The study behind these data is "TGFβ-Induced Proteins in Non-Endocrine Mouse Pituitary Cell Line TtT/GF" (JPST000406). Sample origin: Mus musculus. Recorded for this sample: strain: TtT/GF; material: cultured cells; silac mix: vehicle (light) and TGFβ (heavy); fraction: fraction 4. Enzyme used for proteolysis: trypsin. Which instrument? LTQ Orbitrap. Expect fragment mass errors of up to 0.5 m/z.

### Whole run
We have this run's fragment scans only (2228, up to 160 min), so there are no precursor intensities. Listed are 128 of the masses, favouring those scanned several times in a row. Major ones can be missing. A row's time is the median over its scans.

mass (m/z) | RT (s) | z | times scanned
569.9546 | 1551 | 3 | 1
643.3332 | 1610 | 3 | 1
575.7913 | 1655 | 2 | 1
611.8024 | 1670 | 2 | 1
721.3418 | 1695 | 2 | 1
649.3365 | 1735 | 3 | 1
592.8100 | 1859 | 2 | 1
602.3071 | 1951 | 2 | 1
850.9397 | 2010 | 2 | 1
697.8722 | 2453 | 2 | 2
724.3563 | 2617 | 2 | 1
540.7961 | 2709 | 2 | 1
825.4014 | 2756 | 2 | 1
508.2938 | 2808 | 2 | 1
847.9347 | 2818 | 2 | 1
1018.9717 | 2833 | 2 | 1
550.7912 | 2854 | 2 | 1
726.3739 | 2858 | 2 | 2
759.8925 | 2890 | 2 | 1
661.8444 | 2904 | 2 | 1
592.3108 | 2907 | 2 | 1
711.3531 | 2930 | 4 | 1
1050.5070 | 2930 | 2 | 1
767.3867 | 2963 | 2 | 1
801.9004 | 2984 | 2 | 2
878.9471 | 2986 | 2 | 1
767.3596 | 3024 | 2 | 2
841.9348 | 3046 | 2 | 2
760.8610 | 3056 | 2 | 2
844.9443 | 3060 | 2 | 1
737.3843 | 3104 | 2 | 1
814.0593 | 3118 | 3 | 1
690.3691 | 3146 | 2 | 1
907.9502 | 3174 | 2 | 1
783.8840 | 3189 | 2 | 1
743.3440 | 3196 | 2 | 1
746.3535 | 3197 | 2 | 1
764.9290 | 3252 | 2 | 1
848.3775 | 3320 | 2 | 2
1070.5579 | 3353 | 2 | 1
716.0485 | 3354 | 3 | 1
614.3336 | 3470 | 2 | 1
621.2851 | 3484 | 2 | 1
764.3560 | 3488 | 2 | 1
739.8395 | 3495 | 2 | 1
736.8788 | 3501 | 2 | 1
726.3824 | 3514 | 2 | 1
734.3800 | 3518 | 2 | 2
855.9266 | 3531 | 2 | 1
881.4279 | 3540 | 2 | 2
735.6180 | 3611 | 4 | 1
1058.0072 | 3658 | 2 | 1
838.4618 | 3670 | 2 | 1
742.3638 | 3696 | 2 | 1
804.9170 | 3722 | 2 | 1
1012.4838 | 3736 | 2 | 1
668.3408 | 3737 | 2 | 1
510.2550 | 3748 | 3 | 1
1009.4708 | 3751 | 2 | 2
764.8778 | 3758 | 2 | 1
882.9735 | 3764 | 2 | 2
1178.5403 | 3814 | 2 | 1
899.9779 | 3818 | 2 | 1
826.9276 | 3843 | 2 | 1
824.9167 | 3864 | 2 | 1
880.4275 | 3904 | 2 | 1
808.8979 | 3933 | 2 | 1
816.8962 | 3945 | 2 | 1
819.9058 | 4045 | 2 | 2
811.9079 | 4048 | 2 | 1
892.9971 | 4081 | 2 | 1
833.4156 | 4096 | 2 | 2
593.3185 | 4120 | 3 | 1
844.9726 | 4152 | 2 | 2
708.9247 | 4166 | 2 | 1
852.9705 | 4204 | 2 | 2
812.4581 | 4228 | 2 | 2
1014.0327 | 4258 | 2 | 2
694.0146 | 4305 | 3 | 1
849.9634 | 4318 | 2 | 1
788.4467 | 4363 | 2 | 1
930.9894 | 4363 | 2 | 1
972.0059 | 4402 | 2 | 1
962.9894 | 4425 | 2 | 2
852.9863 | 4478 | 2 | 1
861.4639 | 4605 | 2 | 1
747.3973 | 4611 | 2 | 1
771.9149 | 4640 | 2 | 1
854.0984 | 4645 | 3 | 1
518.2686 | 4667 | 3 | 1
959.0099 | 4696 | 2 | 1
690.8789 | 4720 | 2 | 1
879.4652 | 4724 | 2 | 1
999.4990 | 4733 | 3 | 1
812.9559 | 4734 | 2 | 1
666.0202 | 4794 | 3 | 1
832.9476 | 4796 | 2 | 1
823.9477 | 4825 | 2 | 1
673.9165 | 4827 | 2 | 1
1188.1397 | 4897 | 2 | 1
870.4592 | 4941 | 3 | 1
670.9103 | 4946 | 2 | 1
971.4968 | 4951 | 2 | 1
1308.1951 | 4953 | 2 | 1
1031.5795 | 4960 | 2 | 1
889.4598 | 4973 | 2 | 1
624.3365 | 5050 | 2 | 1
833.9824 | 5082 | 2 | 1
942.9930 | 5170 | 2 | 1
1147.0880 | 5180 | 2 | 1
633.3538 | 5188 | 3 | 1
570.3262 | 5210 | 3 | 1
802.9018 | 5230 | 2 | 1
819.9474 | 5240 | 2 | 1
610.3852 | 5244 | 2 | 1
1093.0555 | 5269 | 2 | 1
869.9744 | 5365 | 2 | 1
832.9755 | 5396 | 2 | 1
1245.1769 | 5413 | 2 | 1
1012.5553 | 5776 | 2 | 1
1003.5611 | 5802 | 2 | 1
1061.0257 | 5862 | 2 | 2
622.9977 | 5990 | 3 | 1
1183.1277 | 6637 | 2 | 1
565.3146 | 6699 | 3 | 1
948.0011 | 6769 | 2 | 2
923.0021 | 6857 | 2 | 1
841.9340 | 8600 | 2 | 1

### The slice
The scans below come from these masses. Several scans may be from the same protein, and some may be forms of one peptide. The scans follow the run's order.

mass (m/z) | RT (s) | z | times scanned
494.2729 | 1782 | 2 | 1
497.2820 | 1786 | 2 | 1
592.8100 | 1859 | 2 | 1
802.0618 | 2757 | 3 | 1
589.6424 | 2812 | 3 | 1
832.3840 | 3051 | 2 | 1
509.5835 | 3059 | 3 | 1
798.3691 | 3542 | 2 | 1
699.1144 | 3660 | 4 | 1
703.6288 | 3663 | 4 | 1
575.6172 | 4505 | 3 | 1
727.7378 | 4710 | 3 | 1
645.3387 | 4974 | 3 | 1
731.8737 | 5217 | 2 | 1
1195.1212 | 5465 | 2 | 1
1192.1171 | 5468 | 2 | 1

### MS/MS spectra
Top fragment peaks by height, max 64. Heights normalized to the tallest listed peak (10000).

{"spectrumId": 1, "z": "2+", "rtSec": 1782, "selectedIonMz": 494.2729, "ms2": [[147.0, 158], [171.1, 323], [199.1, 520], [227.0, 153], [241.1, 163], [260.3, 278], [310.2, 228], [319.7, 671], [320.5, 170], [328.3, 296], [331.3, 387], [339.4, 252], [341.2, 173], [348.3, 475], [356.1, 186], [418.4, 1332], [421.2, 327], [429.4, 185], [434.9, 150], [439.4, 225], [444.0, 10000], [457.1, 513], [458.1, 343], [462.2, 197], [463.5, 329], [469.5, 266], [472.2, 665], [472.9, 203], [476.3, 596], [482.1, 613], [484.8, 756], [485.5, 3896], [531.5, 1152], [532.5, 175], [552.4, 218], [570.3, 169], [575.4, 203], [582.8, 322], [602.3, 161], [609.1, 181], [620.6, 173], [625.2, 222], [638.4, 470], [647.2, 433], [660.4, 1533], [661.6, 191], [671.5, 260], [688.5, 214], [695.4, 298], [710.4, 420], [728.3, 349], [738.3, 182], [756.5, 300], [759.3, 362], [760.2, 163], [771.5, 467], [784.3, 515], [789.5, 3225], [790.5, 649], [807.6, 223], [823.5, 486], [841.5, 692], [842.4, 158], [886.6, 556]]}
Leading candidate: TPEELSAIK, probability 99%
Source protein: Annexin A5 (Anxa5, P48036)
Ion assignments: 260.3 y2+ +IK | 331.3 y3+ +A | 418.4 y4+ +S | 531.5 y5+ +L | 660.4 y6+ +E | 789.5 y7+ +E | 886.6 y8+ +P | 444.0 y8++ | 199.1 b2+ +TP | 328.3 b3+ +E | 570.3 b5+ +EL | 841.5 b8+ +SAI | 771.5 y7-H2O+ | 310.2 b3-H2O+ | 552.4 b5-H2O+ | 710.4 b7-H2O+ | 823.5 b8-H2O+ | 171.1 a2+ | 485.5 parent-H2O++ | 532.5 y5+ 13C | 661.6 y6+ 13C | 790.5 y7+ 13C | 842.4 b8+ 13C

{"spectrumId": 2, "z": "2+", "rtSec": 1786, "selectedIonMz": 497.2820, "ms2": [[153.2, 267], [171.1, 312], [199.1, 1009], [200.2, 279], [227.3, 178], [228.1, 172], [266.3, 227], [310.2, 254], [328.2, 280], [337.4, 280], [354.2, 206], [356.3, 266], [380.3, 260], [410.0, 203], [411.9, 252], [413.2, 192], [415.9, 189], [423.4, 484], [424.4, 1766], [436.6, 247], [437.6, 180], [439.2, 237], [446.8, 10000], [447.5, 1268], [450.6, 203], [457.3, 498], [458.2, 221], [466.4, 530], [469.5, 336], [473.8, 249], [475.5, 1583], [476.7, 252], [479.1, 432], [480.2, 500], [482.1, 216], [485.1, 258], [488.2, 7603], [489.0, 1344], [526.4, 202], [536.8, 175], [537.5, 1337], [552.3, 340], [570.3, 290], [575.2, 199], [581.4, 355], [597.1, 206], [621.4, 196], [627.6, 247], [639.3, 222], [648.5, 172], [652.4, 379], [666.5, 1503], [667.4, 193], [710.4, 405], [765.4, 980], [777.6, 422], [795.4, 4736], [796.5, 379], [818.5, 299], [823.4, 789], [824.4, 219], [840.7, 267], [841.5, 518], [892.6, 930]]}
Relative to scan 1, this peptide measures about 6.02 Da heavier. Shared peaks include that scan's b2+, b3+, b5+ and b8+. Moved by the same mass: that scan's y2+ to 266.3, y3+ to 337.4, y4+ to 424.4, y5+ to 537.5, y6+ to 666.5.
Leading candidate: TPEELSAIK[+6.0201], probability 99%
Source protein: Annexin A5 (Anxa5, P48036)
Ion assignments: 153.2 y1+ +K[+6.0201] | 266.3 y2+ +I | 337.4 y3+ +A | 424.4 y4+ +S | 537.5 y5+ +L | 666.5 y6+ +E | 795.4 y7+ +E | 892.6 y8+ +P | 446.8 y8++ | 199.1 b2+ +TP | 328.2 b3+ +E | 457.3 b4+ +E | 570.3 b5+ +L | 841.5 b8+ +SAI | 777.6 y7-H2O+ | 310.2 b3-H2O+ | 439.2 b4-H2O+ | 552.3 b5-H2O+ | 639.3 b6-H2O+ | 710.4 b7-H2O+ | 823.4 b8-H2O+ | 171.1 a2+ | 488.2 parent-H2O++ | 667.4 y6+ 13C | 796.5 y7+ 13C | 824.4 b8-H2O+ 13C

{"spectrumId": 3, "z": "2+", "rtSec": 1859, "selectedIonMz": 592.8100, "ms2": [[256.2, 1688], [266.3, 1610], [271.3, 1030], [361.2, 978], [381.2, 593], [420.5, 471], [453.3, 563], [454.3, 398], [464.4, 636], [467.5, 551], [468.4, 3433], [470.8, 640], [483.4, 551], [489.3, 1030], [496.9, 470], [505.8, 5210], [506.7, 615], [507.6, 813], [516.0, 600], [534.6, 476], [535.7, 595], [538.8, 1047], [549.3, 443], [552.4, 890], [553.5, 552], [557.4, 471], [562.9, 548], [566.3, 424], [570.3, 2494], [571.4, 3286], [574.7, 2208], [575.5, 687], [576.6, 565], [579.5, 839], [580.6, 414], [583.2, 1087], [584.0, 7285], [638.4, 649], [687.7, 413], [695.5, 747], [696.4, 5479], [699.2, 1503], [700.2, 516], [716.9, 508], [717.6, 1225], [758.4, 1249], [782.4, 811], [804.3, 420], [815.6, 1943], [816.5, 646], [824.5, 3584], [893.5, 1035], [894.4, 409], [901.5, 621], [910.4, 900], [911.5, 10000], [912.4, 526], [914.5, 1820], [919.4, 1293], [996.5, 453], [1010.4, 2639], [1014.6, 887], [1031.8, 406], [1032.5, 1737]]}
Leading candidate: SSVSQVESDLK[+6.0201], probability 99%
Source protein: Cytoskeleton-associated protein 4 (Ckap4, Q8BMK4)
Ion assignments: 266.3 y2+ +LK[+6.0201] | 381.2 y3+ +D | 468.4 y4+ +S | 696.4 y6+ +VE | 824.5 y7+ +Q | 911.5 y8+ +S | 505.8 y9++ +V | 549.3 y10++ +S | 361.2 b4+ | 489.3 b5+ +Q | 804.3 b8+ +VES | 919.4 b9+ +D | 1032.5 b10+ +L | 893.5 y8-H2O+ | 256.2 b3-H2O+ | 570.3 b6-H2O+ | 901.5 b9-H2O+ | 584.0 parent-H2O++ | 894.4 y8-H2O+ 13C | 912.4 y8+ 13C

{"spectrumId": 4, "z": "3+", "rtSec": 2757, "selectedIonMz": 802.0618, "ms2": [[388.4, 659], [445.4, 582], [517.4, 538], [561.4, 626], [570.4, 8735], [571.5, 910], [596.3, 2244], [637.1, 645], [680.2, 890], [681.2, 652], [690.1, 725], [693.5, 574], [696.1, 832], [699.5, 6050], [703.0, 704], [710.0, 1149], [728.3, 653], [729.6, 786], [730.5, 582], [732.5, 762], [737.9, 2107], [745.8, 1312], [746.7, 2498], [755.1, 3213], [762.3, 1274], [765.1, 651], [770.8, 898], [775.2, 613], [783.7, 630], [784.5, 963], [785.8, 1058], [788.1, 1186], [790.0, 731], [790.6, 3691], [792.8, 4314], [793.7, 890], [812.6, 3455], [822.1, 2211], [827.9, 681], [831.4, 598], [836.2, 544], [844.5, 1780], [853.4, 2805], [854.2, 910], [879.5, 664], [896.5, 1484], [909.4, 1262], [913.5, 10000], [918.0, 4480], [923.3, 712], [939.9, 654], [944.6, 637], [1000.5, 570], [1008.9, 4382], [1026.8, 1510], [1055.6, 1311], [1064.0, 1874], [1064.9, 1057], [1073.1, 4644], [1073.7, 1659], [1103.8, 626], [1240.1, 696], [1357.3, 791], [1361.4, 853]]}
Leading candidate: MQQENMK[+6.0201]PQEQLTLEPYER[+6.0201], probability 99%
Source protein: rRNA 2'-O-methyltransferase fibrillarin (Fbl, P35550)
Ion assignments: 570.4 y4+ | 699.5 y5+ +E | 812.6 y6+ +L | 913.5 y7+ +T | 1026.8 y8+ +L | 755.1 y12++ | 822.1 y13++ +K[+6.0201] | 944.6 y15++ +NM | 1008.9 y16++ +E | 1073.1 y17++ +Q | 388.4 b3+ +MQQ | 517.4 b4+ +E | 762.3 b6+ +NM | 896.5 b7+ +K[+6.0201] | 561.4 b9++ +PQ | 690.1 b11++ +EQ | 746.7 b12++ +L | 853.4 b14++ +TL | 918.0 b15++ +E | 879.5 b7-NH3+ | 788.1 b13-H2O++ | 844.5 b14-H2O++ | 571.5 y4+ 13C

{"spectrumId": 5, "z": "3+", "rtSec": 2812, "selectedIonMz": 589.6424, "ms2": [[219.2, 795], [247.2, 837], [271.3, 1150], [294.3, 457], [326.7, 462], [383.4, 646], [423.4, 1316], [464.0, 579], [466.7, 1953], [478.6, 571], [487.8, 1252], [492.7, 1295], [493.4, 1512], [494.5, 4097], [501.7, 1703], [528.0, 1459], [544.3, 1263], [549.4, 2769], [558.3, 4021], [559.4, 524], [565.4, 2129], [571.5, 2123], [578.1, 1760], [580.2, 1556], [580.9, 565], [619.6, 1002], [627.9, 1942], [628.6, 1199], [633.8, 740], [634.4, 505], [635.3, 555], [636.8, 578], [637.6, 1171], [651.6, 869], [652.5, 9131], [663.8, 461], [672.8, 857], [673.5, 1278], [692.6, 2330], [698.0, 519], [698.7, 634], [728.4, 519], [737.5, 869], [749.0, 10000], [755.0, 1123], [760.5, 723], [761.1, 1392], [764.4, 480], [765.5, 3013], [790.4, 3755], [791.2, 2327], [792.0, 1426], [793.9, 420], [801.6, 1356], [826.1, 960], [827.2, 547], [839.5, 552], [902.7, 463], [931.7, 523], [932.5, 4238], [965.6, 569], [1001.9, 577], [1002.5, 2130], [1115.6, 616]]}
Leading candidate: VFDK[+6.0201]DGNGYISAAELR[+6.0201], probability 99%
Source protein: Calmodulin-1 (Calm1, P0DP26)
Ion assignments: 294.3 y2+ +LR[+6.0201] | 423.4 y3+ +E | 494.5 y4+ +A | 565.4 y5+ +A | 652.5 y6+ +S | 326.7 y6++ | 765.5 y7+ +I | 383.4 y7++ | 761.1 y14++ | 247.2 b2+ +VF | 839.5 b8+ | 1002.5 b9+ +Y | 1115.6 b10+ +I | 558.3 b10++ | 637.6 b12++ +SA | 672.8 b13++ +A | 737.5 b14++ +E | 793.9 b15++ +L | 634.4 y6-H2O+ | 764.4 b7-H2O+ | 549.4 b10-H2O++ | 628.6 b12-H2O++ | 728.4 b14-H2O++ | 219.2 a2+

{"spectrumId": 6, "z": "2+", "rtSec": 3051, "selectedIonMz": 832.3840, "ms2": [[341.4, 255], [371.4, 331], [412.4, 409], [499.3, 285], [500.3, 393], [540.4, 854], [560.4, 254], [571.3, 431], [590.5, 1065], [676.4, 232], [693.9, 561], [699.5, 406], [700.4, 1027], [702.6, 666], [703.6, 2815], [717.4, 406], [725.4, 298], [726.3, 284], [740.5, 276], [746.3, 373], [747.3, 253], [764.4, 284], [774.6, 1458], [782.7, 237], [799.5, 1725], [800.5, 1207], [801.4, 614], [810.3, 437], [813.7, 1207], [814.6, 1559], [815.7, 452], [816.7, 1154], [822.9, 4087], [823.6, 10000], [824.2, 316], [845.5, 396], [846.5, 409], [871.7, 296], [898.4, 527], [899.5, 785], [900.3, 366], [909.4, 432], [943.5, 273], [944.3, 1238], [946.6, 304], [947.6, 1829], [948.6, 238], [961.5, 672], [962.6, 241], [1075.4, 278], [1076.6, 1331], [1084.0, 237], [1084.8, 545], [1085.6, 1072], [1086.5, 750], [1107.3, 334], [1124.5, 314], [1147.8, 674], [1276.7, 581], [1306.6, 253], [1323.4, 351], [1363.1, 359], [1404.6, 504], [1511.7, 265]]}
Leading candidate: QMQEAEMIYQAGMK[+6.0201], probability 99%
Source protein: Protein sel-1 homolog 1 (Sel1l, Q9Z2G6)
Ion assignments: 341.4 y3+ +GMK[+6.0201] | 412.4 y4+ +A | 540.4 y5+ +Q | 703.6 y6+ +Y | 816.7 y7+ +I | 947.6 y8+ +M | 1076.6 y9+ +E | 1147.8 y10+ +A | 1276.7 y11+ +E | 717.4 b6+ | 961.5 b8+ +MI | 1124.5 b9+ +Y | 1511.7 b13+ | 799.5 y7-NH3+ | 371.4 b3-NH3+ | 499.3 b4-H2O+ | 500.3 b4-NH3+ | 571.3 b5-NH3+ | 699.5 b6-H2O+ | 700.4 b6-NH3+ | 943.5 b8-H2O+ | 1306.6 b11-NH3+ | 560.4 a5+ | 823.6 parent-H2O++ | 948.6 y8+ 13C | 962.6 b8+ 13C

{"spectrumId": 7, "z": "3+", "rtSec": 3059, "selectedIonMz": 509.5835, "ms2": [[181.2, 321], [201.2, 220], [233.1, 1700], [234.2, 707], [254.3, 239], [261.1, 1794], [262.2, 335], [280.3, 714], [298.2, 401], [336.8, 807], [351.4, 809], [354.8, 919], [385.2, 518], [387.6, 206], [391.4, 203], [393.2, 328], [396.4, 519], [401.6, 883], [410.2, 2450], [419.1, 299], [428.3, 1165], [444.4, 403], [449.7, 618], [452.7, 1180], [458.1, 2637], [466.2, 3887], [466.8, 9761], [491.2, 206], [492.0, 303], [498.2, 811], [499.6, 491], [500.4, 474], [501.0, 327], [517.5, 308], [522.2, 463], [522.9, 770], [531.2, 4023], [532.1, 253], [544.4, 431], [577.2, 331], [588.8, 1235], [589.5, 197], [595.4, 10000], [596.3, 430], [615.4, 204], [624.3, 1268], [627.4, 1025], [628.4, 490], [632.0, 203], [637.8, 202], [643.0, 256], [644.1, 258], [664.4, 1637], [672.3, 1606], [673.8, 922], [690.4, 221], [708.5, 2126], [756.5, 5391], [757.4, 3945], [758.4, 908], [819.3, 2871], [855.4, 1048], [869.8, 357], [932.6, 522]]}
Leading candidate: DHQYQFLEDAVR[+6.0201], probability 99%
Source protein: Transcription intermediary factor 1-beta (Trim28, Q62318)
Ion assignments: 181.2 y1+ +R[+6.0201] | 280.3 y2+ +V | 351.4 y3+ +A | 466.2 y4+ +D | 595.4 y5+ +E | 708.5 y6+ +L | 354.8 y6++ | 855.4 y7+ +F | 428.3 y7++ | 637.8 y10++ +QYQ | 544.4 b4+ | 672.3 b5+ +Q | 336.8 b5++ | 819.3 b6+ +F | 410.2 b6++ | 932.6 b7+ +L | 466.8 b7++ | 531.2 b8++ +E | 588.8 b9++ +D | 624.3 b10++ +A | 673.8 b11++ +V | 596.3 y5+ 13C

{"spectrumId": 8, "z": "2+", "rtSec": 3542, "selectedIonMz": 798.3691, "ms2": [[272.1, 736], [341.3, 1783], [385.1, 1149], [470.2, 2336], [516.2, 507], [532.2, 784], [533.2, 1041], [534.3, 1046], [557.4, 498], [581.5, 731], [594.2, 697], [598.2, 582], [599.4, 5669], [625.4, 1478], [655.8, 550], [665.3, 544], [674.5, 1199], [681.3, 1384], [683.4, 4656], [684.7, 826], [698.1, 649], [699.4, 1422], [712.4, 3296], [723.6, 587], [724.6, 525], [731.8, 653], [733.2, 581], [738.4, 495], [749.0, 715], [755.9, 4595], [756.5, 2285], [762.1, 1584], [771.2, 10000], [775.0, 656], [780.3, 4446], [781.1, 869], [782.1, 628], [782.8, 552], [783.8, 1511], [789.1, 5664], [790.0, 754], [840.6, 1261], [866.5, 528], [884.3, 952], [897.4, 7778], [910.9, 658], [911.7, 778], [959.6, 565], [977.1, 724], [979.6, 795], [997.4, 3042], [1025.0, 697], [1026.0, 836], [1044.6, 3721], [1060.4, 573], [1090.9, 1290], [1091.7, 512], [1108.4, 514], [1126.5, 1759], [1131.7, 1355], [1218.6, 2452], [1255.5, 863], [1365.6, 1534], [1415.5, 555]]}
Leading candidate: VMFSSFGQIEEC[+57.0215]R[+6.0201], probability 99%
Source protein: CUGBP Elav-like family member 1 (Celf1, P28659)
Ion assignments: 341.3 y2+ +C[+57.0215]R[+6.0201] | 470.2 y3+ +E | 599.4 y4+ +E | 712.4 y5+ +I | 840.6 y6+ +Q | 897.4 y7+ +G | 1044.6 y8+ +F | 1131.7 y9+ +S | 1218.6 y10+ +S | 1365.6 y11+ +F | 683.4 y11++ | 749.0 y12++ +M | 699.4 b6+ | 756.5 b7+ +G | 884.3 b8+ +Q | 997.4 b9+ +I | 1126.5 b10+ +E | 1255.5 b11+ +E | 1415.5 b12+ +C[+57.0215] | 674.5 y11-H2O++ | 534.3 b5-H2O+ | 681.3 b6-H2O+ | 738.4 b7-H2O+ | 866.5 b8-H2O+ | 979.6 b9-H2O+ | 789.1 parent-H2O++

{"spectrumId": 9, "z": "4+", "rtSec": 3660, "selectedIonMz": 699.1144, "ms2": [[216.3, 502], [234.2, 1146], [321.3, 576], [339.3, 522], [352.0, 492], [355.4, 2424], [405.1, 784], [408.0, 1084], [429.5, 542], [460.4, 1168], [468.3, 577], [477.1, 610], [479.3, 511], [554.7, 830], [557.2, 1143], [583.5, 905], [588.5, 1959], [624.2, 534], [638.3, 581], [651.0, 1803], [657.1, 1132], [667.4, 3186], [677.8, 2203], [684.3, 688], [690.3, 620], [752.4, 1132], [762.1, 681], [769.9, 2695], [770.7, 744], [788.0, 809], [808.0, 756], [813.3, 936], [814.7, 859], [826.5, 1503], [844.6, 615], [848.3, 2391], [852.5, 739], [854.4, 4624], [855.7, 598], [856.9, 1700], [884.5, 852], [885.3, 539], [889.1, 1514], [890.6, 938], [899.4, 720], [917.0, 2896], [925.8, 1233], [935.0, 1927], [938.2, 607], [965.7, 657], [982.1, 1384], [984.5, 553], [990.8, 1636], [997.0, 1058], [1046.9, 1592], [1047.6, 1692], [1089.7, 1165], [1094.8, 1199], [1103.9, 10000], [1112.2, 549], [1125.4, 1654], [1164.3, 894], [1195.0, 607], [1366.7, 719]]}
Leading candidate: KPLQEDDVAEIQHAEEFLIKPESK, probability 99%
Source protein: H/ACA ribonucleoprotein complex subunit DKC1 (Dkc1, Q9ESX5)
Ion assignments: 234.2 y2+ +SK | 460.4 y4+ +PE | 588.5 y5+ +K | 814.7 y7+ +LI | 408.0 y7++ | 477.1 y12+++ | 557.2 y14+++ +IQ | 935.0 y16++ +AE | 984.5 y17++ +V | 657.1 y17+++ | 1164.3 y20++ +EDD | 856.9 y22+++ +LQ | 339.3 b3+ +KPL | 826.5 b7+ | 925.8 b8+ +V | 1366.7 b12+ | 752.4 b13++ +H | 788.0 b14++ +A | 852.5 b15++ +E | 917.0 b16++ +E | 990.8 b17++ +F | 1103.9 b19++ +LI | 854.4 b22+++ +KPE | 216.3 y2-H2O+ | 890.6 y15-H2O++ | 321.3 b3-H2O+ | 1094.8 b19-H2O++

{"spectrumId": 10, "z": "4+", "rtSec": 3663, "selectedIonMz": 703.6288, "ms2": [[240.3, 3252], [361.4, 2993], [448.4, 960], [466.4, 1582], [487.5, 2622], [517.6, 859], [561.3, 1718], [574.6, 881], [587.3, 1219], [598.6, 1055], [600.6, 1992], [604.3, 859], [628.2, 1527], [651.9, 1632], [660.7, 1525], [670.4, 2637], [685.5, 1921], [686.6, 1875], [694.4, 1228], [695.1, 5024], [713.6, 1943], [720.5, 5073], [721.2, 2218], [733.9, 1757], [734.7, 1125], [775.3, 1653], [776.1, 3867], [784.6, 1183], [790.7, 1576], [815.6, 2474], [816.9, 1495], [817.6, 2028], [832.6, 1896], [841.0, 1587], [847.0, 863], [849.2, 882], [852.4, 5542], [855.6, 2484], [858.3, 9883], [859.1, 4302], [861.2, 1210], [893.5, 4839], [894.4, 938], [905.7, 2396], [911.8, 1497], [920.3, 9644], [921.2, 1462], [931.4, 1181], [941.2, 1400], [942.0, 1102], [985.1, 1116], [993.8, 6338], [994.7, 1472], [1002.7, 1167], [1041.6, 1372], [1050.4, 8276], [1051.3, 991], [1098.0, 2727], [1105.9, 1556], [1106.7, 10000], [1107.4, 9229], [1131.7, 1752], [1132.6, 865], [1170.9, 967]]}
Leading candidate: K[+6.0201]PLQEDDVAEIQHAEEFLIK[+6.0201]PESK[+6.0201], probability 99%
Source protein: H/ACA ribonucleoprotein complex subunit DKC1 (Dkc1, Q9ESX5)
Ion assignments: 240.3 y2+ +SK[+6.0201] | 466.4 y4+ +PE | 600.6 y5+ +K[+6.0201] | 713.6 y6+ +I | 487.5 y8++ +FL | 720.5 y12++ | 784.6 y13++ +Q | 841.0 y14++ +I | 561.3 y14+++ | 905.7 y15++ +E | 941.2 y16++ +A | 1105.9 y19++ +DDV | 861.2 y22+++ +LQE | 893.5 y23+++ +P | 832.6 b7+ | 1002.7 b9+ +VA | 1131.7 b10+ +E | 855.6 b15++ | 920.3 b16++ +E | 993.8 b17++ +F | 1050.4 b18++ +L | 1106.7 b19++ +I | 858.3 b22+++ +K[+6.0201]PE | 448.4 y4-H2O+ | 815.6 b7-NH3+ or b21+++ | 1132.6 b10+ 13C

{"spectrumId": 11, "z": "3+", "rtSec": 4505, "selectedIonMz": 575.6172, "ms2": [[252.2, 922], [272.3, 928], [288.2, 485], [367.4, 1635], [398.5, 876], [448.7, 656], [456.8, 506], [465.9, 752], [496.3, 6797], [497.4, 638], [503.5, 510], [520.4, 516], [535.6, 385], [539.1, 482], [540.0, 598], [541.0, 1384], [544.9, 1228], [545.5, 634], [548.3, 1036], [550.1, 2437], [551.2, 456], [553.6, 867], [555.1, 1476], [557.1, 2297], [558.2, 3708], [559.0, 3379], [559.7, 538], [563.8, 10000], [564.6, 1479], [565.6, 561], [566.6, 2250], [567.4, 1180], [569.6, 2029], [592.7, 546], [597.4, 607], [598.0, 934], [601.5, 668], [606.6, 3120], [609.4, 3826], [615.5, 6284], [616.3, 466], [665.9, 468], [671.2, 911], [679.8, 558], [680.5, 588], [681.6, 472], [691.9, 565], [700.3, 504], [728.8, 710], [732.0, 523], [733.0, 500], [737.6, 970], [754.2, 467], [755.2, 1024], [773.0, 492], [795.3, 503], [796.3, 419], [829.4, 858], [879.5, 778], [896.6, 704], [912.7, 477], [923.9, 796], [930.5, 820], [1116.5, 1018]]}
Leading candidate: DTFNHLTTWLEDAR[+6.0201], probability 99%
Source protein: Ras-related protein Rab-2A (Rab2a, P53994)
Ion assignments: 252.2 y2+ +AR[+6.0201] | 367.4 y3+ +D | 496.3 y4+ +E | 609.4 y5+ +L | 795.3 y6+ +W | 398.5 y6++ | 896.6 y7+ +T | 755.2 y12++ | 829.4 b7+ | 930.5 b8+ +T | 465.9 b8++ | 1116.5 b9+ +W | 615.5 b10++ +L | 679.8 b11++ +E | 737.6 b12++ +D | 773.0 b13++ +A | 597.4 b5-H2O+ | 550.1 b9-H2O++ | 606.6 b10-H2O++ | 497.4 y4+ 13C

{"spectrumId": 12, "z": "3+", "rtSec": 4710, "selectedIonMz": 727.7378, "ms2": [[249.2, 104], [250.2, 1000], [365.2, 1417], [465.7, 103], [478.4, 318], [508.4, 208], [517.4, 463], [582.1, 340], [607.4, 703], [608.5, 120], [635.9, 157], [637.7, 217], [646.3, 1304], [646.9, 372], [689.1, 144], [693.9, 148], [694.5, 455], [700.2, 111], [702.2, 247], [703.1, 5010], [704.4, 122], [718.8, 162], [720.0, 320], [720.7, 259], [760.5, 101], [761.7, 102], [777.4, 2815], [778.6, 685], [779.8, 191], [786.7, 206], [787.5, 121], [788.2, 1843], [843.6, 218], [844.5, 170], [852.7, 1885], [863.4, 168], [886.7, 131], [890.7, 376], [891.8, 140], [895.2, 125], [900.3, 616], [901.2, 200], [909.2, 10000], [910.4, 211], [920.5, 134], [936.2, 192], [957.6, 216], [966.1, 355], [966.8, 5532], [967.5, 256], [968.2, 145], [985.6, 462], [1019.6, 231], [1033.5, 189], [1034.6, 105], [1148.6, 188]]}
Leading candidate: R[+6.0201]PFTQNLGLEELGIELDPK[+6.0201], probability 99%
Source protein: Dihydrolipoyl dehydrogenase, mitochondrial (Dld, O08749)
Ion assignments: 250.2 y2+ +PK[+6.0201] | 365.2 y3+ +D | 478.4 y4+ +L | 607.4 y5+ +E | 777.4 y7+ +GI | 890.7 y8+ +L | 1019.6 y9+ +E | 1148.6 y10+ +E | 517.4 b9++ | 582.1 b10++ +E | 646.3 b11++ +E | 703.1 b12++ +L | 788.2 b14++ +GI | 852.7 b15++ +E | 909.2 b16++ +L | 966.8 b17++ +D | 843.6 b15-H2O++ | 957.6 b17-H2O++ | 608.5 y5+ 13C | 778.6 y7+ 13C | 891.8 y8+ 13C

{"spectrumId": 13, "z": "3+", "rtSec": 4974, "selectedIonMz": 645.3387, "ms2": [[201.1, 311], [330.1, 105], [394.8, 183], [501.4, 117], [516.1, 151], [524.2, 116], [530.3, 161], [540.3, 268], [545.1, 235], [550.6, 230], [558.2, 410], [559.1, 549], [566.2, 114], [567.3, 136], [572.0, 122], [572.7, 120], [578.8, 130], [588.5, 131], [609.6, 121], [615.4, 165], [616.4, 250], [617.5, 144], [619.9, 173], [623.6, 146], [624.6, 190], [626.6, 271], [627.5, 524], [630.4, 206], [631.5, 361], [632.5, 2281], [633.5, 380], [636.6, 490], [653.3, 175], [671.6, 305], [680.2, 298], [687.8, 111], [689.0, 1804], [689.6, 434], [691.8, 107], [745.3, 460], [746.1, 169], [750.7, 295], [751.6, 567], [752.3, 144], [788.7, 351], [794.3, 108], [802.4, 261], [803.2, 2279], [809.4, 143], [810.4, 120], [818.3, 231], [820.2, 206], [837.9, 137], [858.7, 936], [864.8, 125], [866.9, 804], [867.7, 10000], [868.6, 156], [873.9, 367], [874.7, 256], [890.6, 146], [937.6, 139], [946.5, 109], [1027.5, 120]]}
Leading candidate: SLEDLIFQSLPENASHK[+6.0201], probability 99%
Source protein: Arginyl-tRNA--protein transferase 1 (Ate1, Q9Z2A5)
Ion assignments: 788.7 y7+ | 559.1 y10++ +QSL | 632.5 y11++ +F | 689.0 y12++ +I | 803.2 y14++ +DL | 867.7 y15++ +E | 201.1 b2+ +SL | 558.2 b5+ +EDL | 671.6 b6+ +I | 858.7 y15-H2O++ | 540.3 b5-H2O+

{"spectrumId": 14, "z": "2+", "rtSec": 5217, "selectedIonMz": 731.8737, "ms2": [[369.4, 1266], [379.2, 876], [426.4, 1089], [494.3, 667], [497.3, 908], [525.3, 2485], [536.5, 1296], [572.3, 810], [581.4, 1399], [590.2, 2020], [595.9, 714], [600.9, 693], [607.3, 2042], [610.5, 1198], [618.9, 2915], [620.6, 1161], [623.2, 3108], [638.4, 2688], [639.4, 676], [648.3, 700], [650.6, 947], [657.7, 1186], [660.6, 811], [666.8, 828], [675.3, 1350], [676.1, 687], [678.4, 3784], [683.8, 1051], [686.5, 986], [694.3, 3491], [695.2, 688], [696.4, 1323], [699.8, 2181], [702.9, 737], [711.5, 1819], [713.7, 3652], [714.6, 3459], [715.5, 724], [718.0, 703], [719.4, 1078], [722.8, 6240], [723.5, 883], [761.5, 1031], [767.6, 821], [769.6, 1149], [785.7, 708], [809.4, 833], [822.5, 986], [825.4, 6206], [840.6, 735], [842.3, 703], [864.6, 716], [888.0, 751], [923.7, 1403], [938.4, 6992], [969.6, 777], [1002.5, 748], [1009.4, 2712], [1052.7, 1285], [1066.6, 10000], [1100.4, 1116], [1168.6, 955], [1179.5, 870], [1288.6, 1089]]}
Leading candidate: LGLLGALMAEDGM[+15.9949]R, probability 98%
Source protein: Sentrin-specific protease 3 (Senp3, Q9EP97)
Ion assignments: 379.2 y3+ +GM[+15.9949]R | 494.3 y4+ +D | 623.2 y5+ +E | 694.3 y6+ +A | 825.4 y7+ +M | 938.4 y8+ +L | 1009.4 y9+ +A | 1179.5 y11+ +LG | 590.2 y11++ | 675.3 y13++ +GL | 525.3 b6+ | 638.4 b7+ +L | 769.6 b8+ +M | 840.6 b9+ +A | 969.6 b10+ +E | 1288.6 b13+ +DGM[+15.9949] | 822.5 b9-H2O+ | 369.4 a4+ | 497.3 a6+ | 1066.6 y10+ or b11-H2O+ | 722.8 parent-H2O++ | 639.4 b7+ 13C | 695.2 y6+ 13C

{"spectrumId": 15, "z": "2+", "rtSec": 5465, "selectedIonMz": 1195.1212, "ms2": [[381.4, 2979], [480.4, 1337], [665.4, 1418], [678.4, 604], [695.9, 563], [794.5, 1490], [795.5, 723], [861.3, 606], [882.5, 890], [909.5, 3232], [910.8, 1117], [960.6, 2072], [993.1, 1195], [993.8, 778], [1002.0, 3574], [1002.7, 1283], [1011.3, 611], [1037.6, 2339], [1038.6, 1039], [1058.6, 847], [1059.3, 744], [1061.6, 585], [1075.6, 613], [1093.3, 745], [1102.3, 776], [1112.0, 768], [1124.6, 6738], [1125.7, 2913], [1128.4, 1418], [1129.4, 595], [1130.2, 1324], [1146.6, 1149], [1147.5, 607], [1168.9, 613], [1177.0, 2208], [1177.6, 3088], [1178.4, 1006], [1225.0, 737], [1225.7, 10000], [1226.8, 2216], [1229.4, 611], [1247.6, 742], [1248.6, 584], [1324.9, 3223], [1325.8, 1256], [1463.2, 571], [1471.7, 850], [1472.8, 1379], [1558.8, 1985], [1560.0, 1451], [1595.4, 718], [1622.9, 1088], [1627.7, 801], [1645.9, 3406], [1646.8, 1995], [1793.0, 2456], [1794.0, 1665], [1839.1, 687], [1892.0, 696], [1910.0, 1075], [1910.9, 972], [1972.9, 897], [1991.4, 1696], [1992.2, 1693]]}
Leading candidate: SVSLPIFSSFVTSQDENAVSLR[+6.0201], probability 99%
Source protein: Ribosomal L1 domain-containing protein 1 (Rsl1d1, Q8BVY0)
Ion assignments: 381.4 y3+ +SLR[+6.0201] | 480.4 y4+ +V | 665.4 y6+ +NA | 794.5 y7+ +E | 909.5 y8+ +D | 1037.6 y9+ +Q | 1124.6 y10+ +S | 1225.7 y11+ +T | 1324.9 y12+ +V | 1471.7 y13+ +F | 1558.8 y14+ +S | 1645.9 y15+ +S | 1793.0 y16+ +F | 1002.0 y18++ +PI | 1058.6 y19++ +L | 1102.3 y20++ +S | 1839.1 b17+ | 1910.0 b18+ +A | 993.1 y18-H2O++ | 1093.3 y20-H2O++ | 1146.6 b11-H2O+ | 1892.0 b18-H2O+ | 795.5 y7+ 13C | 1038.6 y9+ 13C | 1125.7 y10+ 13C | 1147.5 b11-H2O+ 13C | 1226.8 y11+ 13C | 1325.8 y12+ 13C | 1560.0 y14+ 13C | 1646.8 y15+ 13C | 1794.0 y16+ 13C | 1910.9 b18+ 13C

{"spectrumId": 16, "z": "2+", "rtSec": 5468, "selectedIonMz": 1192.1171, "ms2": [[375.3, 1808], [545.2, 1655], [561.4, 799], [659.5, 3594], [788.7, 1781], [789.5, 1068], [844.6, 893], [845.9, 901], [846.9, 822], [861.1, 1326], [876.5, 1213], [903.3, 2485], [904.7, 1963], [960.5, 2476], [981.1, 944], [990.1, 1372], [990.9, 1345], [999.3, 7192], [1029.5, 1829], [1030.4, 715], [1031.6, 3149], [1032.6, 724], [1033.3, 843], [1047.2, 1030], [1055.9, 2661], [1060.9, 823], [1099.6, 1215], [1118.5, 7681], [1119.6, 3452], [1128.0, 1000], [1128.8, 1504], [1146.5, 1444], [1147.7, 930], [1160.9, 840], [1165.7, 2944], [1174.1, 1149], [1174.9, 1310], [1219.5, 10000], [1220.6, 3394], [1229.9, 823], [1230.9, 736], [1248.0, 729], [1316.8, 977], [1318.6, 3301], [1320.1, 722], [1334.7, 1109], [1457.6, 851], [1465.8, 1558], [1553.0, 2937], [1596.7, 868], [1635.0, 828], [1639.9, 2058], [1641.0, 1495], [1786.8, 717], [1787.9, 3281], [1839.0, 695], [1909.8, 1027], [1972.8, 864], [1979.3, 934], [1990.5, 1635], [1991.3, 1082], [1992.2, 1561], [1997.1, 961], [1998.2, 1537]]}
Relative to scan 15, this peptide measures about 6.01 Da lighter. Recurring here: that scan's b17+ and b18+. Moved by the same mass: scan 15's y3+ to 375.3, y6+ to 659.5, y7+ to 788.7, y8+ to 903.3, y9+ to 1031.6.
Leading candidate: SVSLPIFSSFVTSQDENAVSLR, probability 99%
Source protein: Ribosomal L1 domain-containing protein 1 (Rsl1d1, Q8BVY0)
Ion assignments: 375.3 y3+ +SLR | 545.2 y5+ +AV | 659.5 y6+ +N | 788.7 y7+ +E | 903.3 y8+ +D | 1031.6 y9+ +Q | 1118.5 y10+ +S | 1219.5 y11+ +T | 1318.6 y12+ +V | 1465.8 y13+ +F | 1553.0 y14+ +S | 1639.9 y15+ +S | 1786.8 y16+ +F | 1997.1 y18+ +PI | 999.3 y18++ | 1055.9 y19++ +L | 1839.0 b17+ | 1909.8 b18+ +A | 990.1 y18-H2O++ | 1248.0 b12-H2O+ | 1334.7 b13-H2O+ | 789.5 y7+ 13C | 1032.6 y9+ 13C | 1119.6 y10+ 13C | 1220.6 y11+ 13C | 1641.0 y15+ 13C

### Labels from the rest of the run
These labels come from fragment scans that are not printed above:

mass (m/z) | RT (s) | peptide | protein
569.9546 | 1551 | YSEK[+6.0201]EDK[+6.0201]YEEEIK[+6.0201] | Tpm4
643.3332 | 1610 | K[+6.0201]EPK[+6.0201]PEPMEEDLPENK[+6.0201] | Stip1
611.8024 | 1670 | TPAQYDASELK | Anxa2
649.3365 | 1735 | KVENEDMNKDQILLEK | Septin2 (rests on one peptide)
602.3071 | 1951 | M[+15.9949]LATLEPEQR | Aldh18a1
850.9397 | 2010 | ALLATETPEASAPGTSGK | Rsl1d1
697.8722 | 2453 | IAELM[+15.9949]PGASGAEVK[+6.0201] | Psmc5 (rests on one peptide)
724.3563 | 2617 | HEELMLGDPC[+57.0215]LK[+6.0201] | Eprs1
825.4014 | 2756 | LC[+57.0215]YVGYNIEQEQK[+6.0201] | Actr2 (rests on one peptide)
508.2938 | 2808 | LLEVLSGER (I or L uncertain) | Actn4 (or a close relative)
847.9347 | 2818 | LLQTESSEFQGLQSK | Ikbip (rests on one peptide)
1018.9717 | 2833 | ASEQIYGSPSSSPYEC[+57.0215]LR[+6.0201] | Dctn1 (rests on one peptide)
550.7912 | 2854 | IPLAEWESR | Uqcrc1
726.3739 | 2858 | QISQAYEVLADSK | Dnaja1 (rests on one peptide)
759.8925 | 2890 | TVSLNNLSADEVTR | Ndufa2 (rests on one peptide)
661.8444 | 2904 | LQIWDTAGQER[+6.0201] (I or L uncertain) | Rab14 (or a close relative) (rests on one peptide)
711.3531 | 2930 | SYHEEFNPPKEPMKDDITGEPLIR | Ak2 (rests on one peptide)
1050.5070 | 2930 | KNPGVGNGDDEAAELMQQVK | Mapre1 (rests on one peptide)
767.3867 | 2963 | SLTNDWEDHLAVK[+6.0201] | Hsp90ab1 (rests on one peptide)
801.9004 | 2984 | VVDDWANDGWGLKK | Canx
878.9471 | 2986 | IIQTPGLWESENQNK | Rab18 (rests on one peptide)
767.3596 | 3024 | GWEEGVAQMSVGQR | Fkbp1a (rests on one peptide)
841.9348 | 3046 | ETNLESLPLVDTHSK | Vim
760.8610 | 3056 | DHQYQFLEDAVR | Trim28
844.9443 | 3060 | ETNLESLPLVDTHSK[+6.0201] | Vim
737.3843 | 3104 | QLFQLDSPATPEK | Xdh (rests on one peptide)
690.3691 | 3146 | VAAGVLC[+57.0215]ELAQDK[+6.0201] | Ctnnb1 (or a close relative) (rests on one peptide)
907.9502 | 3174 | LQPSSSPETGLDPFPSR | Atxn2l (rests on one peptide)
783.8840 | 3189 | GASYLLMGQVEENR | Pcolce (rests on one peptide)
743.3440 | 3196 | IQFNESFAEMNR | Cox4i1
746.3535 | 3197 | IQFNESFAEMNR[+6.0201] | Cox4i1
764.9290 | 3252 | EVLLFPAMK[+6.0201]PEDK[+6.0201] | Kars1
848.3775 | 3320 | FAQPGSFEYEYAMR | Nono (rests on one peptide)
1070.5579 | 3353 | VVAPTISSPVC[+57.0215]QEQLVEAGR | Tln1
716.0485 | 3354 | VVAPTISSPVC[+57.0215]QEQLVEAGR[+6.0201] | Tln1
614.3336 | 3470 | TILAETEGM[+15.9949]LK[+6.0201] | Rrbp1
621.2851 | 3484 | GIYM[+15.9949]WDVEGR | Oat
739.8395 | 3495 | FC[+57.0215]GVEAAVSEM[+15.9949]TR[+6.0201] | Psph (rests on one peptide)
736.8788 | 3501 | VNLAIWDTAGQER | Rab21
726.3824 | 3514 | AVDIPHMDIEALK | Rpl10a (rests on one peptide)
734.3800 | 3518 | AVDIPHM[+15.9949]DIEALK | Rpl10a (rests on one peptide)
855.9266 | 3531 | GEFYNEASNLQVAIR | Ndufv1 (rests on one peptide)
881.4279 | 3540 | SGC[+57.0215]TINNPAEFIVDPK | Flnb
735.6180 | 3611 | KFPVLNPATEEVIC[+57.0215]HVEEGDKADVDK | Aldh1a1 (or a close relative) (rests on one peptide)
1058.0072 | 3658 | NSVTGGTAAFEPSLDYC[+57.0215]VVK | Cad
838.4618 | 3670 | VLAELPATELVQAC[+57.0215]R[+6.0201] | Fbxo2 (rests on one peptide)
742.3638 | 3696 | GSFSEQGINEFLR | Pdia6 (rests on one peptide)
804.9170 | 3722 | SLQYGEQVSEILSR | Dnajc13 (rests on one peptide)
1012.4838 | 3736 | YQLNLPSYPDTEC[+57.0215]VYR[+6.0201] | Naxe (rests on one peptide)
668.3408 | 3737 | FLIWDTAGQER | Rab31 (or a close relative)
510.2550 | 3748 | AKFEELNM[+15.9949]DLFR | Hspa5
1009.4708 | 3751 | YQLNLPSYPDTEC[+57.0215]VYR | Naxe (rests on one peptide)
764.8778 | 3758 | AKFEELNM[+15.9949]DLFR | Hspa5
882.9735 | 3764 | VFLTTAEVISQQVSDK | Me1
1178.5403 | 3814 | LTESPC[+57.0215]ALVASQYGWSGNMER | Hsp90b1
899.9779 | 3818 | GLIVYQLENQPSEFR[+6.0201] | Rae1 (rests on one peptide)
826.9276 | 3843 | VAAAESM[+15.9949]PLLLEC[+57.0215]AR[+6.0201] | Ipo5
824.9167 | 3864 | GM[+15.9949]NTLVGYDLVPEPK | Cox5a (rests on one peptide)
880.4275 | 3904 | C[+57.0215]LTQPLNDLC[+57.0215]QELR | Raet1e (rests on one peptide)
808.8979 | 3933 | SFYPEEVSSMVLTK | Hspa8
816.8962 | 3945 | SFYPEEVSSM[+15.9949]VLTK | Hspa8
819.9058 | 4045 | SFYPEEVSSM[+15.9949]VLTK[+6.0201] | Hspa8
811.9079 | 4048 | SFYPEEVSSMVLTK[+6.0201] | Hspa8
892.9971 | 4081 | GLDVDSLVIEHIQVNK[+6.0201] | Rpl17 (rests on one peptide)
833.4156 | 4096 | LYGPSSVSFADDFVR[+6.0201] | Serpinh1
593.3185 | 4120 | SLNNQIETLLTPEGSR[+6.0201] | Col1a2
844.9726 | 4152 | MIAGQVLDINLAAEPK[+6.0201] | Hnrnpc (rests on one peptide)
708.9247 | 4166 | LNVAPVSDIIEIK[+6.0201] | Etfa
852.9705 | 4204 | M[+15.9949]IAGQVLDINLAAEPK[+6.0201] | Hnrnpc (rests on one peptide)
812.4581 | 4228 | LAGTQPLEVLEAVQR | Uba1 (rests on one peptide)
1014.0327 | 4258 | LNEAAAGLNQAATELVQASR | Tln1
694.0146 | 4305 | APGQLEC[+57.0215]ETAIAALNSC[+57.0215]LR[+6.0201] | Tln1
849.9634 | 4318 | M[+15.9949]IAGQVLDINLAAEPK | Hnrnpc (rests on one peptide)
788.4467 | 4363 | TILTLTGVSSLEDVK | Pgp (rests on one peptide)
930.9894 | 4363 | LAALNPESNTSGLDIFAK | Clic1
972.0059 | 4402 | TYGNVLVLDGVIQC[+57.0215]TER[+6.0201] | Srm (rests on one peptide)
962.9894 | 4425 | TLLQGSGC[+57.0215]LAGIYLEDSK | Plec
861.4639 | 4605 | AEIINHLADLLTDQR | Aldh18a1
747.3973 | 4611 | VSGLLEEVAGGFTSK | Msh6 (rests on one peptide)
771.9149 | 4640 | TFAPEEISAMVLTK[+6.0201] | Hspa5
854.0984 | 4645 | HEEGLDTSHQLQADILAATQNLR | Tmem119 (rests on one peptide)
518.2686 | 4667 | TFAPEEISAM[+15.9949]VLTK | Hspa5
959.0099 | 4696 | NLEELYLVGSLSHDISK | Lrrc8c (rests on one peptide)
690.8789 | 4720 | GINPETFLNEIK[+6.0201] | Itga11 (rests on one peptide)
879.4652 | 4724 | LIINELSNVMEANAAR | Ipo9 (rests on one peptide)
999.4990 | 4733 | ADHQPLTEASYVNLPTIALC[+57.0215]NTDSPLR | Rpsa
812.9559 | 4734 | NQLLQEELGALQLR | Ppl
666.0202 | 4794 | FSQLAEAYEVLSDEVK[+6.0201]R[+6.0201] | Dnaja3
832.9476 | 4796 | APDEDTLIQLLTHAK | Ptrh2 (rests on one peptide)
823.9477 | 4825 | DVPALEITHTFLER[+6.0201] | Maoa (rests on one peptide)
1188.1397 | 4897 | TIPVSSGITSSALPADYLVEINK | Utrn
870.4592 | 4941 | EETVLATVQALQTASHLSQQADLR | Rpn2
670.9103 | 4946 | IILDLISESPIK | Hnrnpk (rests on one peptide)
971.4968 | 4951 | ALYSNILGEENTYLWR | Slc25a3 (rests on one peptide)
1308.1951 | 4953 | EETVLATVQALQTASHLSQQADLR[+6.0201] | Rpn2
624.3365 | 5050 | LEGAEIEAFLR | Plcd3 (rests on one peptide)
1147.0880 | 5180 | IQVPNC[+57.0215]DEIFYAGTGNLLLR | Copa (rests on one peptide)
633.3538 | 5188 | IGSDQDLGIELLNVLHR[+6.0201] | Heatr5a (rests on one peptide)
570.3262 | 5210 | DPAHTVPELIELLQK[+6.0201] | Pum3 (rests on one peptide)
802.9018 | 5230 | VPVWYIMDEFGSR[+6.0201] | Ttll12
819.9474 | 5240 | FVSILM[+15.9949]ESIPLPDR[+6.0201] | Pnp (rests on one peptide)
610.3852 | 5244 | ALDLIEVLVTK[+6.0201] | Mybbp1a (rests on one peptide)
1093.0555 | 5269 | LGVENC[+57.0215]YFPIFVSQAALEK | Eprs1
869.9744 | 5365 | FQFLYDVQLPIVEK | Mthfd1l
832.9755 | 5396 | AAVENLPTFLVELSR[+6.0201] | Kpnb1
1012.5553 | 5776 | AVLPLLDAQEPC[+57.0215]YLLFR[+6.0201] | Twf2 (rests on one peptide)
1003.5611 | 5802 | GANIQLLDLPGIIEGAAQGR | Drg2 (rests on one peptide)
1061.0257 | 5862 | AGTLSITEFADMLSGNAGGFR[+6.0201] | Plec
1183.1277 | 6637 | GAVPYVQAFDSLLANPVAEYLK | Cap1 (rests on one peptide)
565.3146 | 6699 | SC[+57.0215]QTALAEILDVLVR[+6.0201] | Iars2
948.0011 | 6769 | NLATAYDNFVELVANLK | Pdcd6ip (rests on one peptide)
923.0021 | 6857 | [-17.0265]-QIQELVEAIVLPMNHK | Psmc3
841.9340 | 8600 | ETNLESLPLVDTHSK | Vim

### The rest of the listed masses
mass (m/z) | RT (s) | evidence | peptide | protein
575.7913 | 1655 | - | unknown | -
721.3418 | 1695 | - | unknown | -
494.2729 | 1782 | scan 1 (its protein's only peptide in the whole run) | TPEELSAIK | Anxa5 (rests on one peptide)
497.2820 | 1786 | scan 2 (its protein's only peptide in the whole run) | TPEELSAIK[+6.0201] | Anxa5 (rests on one peptide)
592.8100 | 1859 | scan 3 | SSVSQVESDLK[+6.0201] | Ckap4
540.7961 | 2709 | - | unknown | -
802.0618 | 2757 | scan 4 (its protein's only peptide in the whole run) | MQQENMK[+6.0201]PQEQLTLEPYER[+6.0201] | Fbl (rests on one peptide)
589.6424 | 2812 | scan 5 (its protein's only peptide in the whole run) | VFDK[+6.0201]DGNGYISAAELR[+6.0201] | Calm1 (rests on one peptide)
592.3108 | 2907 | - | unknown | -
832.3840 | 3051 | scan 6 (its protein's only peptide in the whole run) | QMQEAEMIYQAGMK[+6.0201] | Sel1l (rests on one peptide)
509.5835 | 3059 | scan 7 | DHQYQFLEDAVR[+6.0201] | Trim28
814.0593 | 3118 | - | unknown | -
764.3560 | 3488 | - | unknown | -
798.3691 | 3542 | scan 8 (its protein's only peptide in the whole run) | VMFSSFGQIEEC[+57.0215]R[+6.0201] | Celf1 (rests on one peptide)
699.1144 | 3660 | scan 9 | KPLQEDDVAEIQHAEEFLIKPESK | Dkc1
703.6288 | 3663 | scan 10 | K[+6.0201]PLQEDDVAEIQHAEEFLIK[+6.0201]PESK[+6.0201] | Dkc1
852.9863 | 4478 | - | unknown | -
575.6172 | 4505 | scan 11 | DTFNHLTTWLEDAR[+6.0201] | Rab2a
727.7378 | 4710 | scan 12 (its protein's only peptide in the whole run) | R[+6.0201]PFTQNLGLEELGIELDPK[+6.0201] | Dld (rests on one peptide)
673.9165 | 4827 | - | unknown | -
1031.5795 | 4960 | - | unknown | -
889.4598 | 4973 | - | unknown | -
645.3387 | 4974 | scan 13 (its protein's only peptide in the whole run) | SLEDLIFQSLPENASHK[+6.0201] | Ate1 (rests on one peptide)
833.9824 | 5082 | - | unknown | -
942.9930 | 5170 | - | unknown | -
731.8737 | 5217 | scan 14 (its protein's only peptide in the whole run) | LGLLGALMAEDGM[+15.9949]R | Senp3 (rests on one peptide)
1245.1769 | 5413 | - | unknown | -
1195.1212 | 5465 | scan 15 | SVSLPIFSSFVTSQDENAVSLR[+6.0201] | Rsl1d1
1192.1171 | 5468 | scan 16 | SVSLPIFSSFVTSQDENAVSLR | Rsl1d1
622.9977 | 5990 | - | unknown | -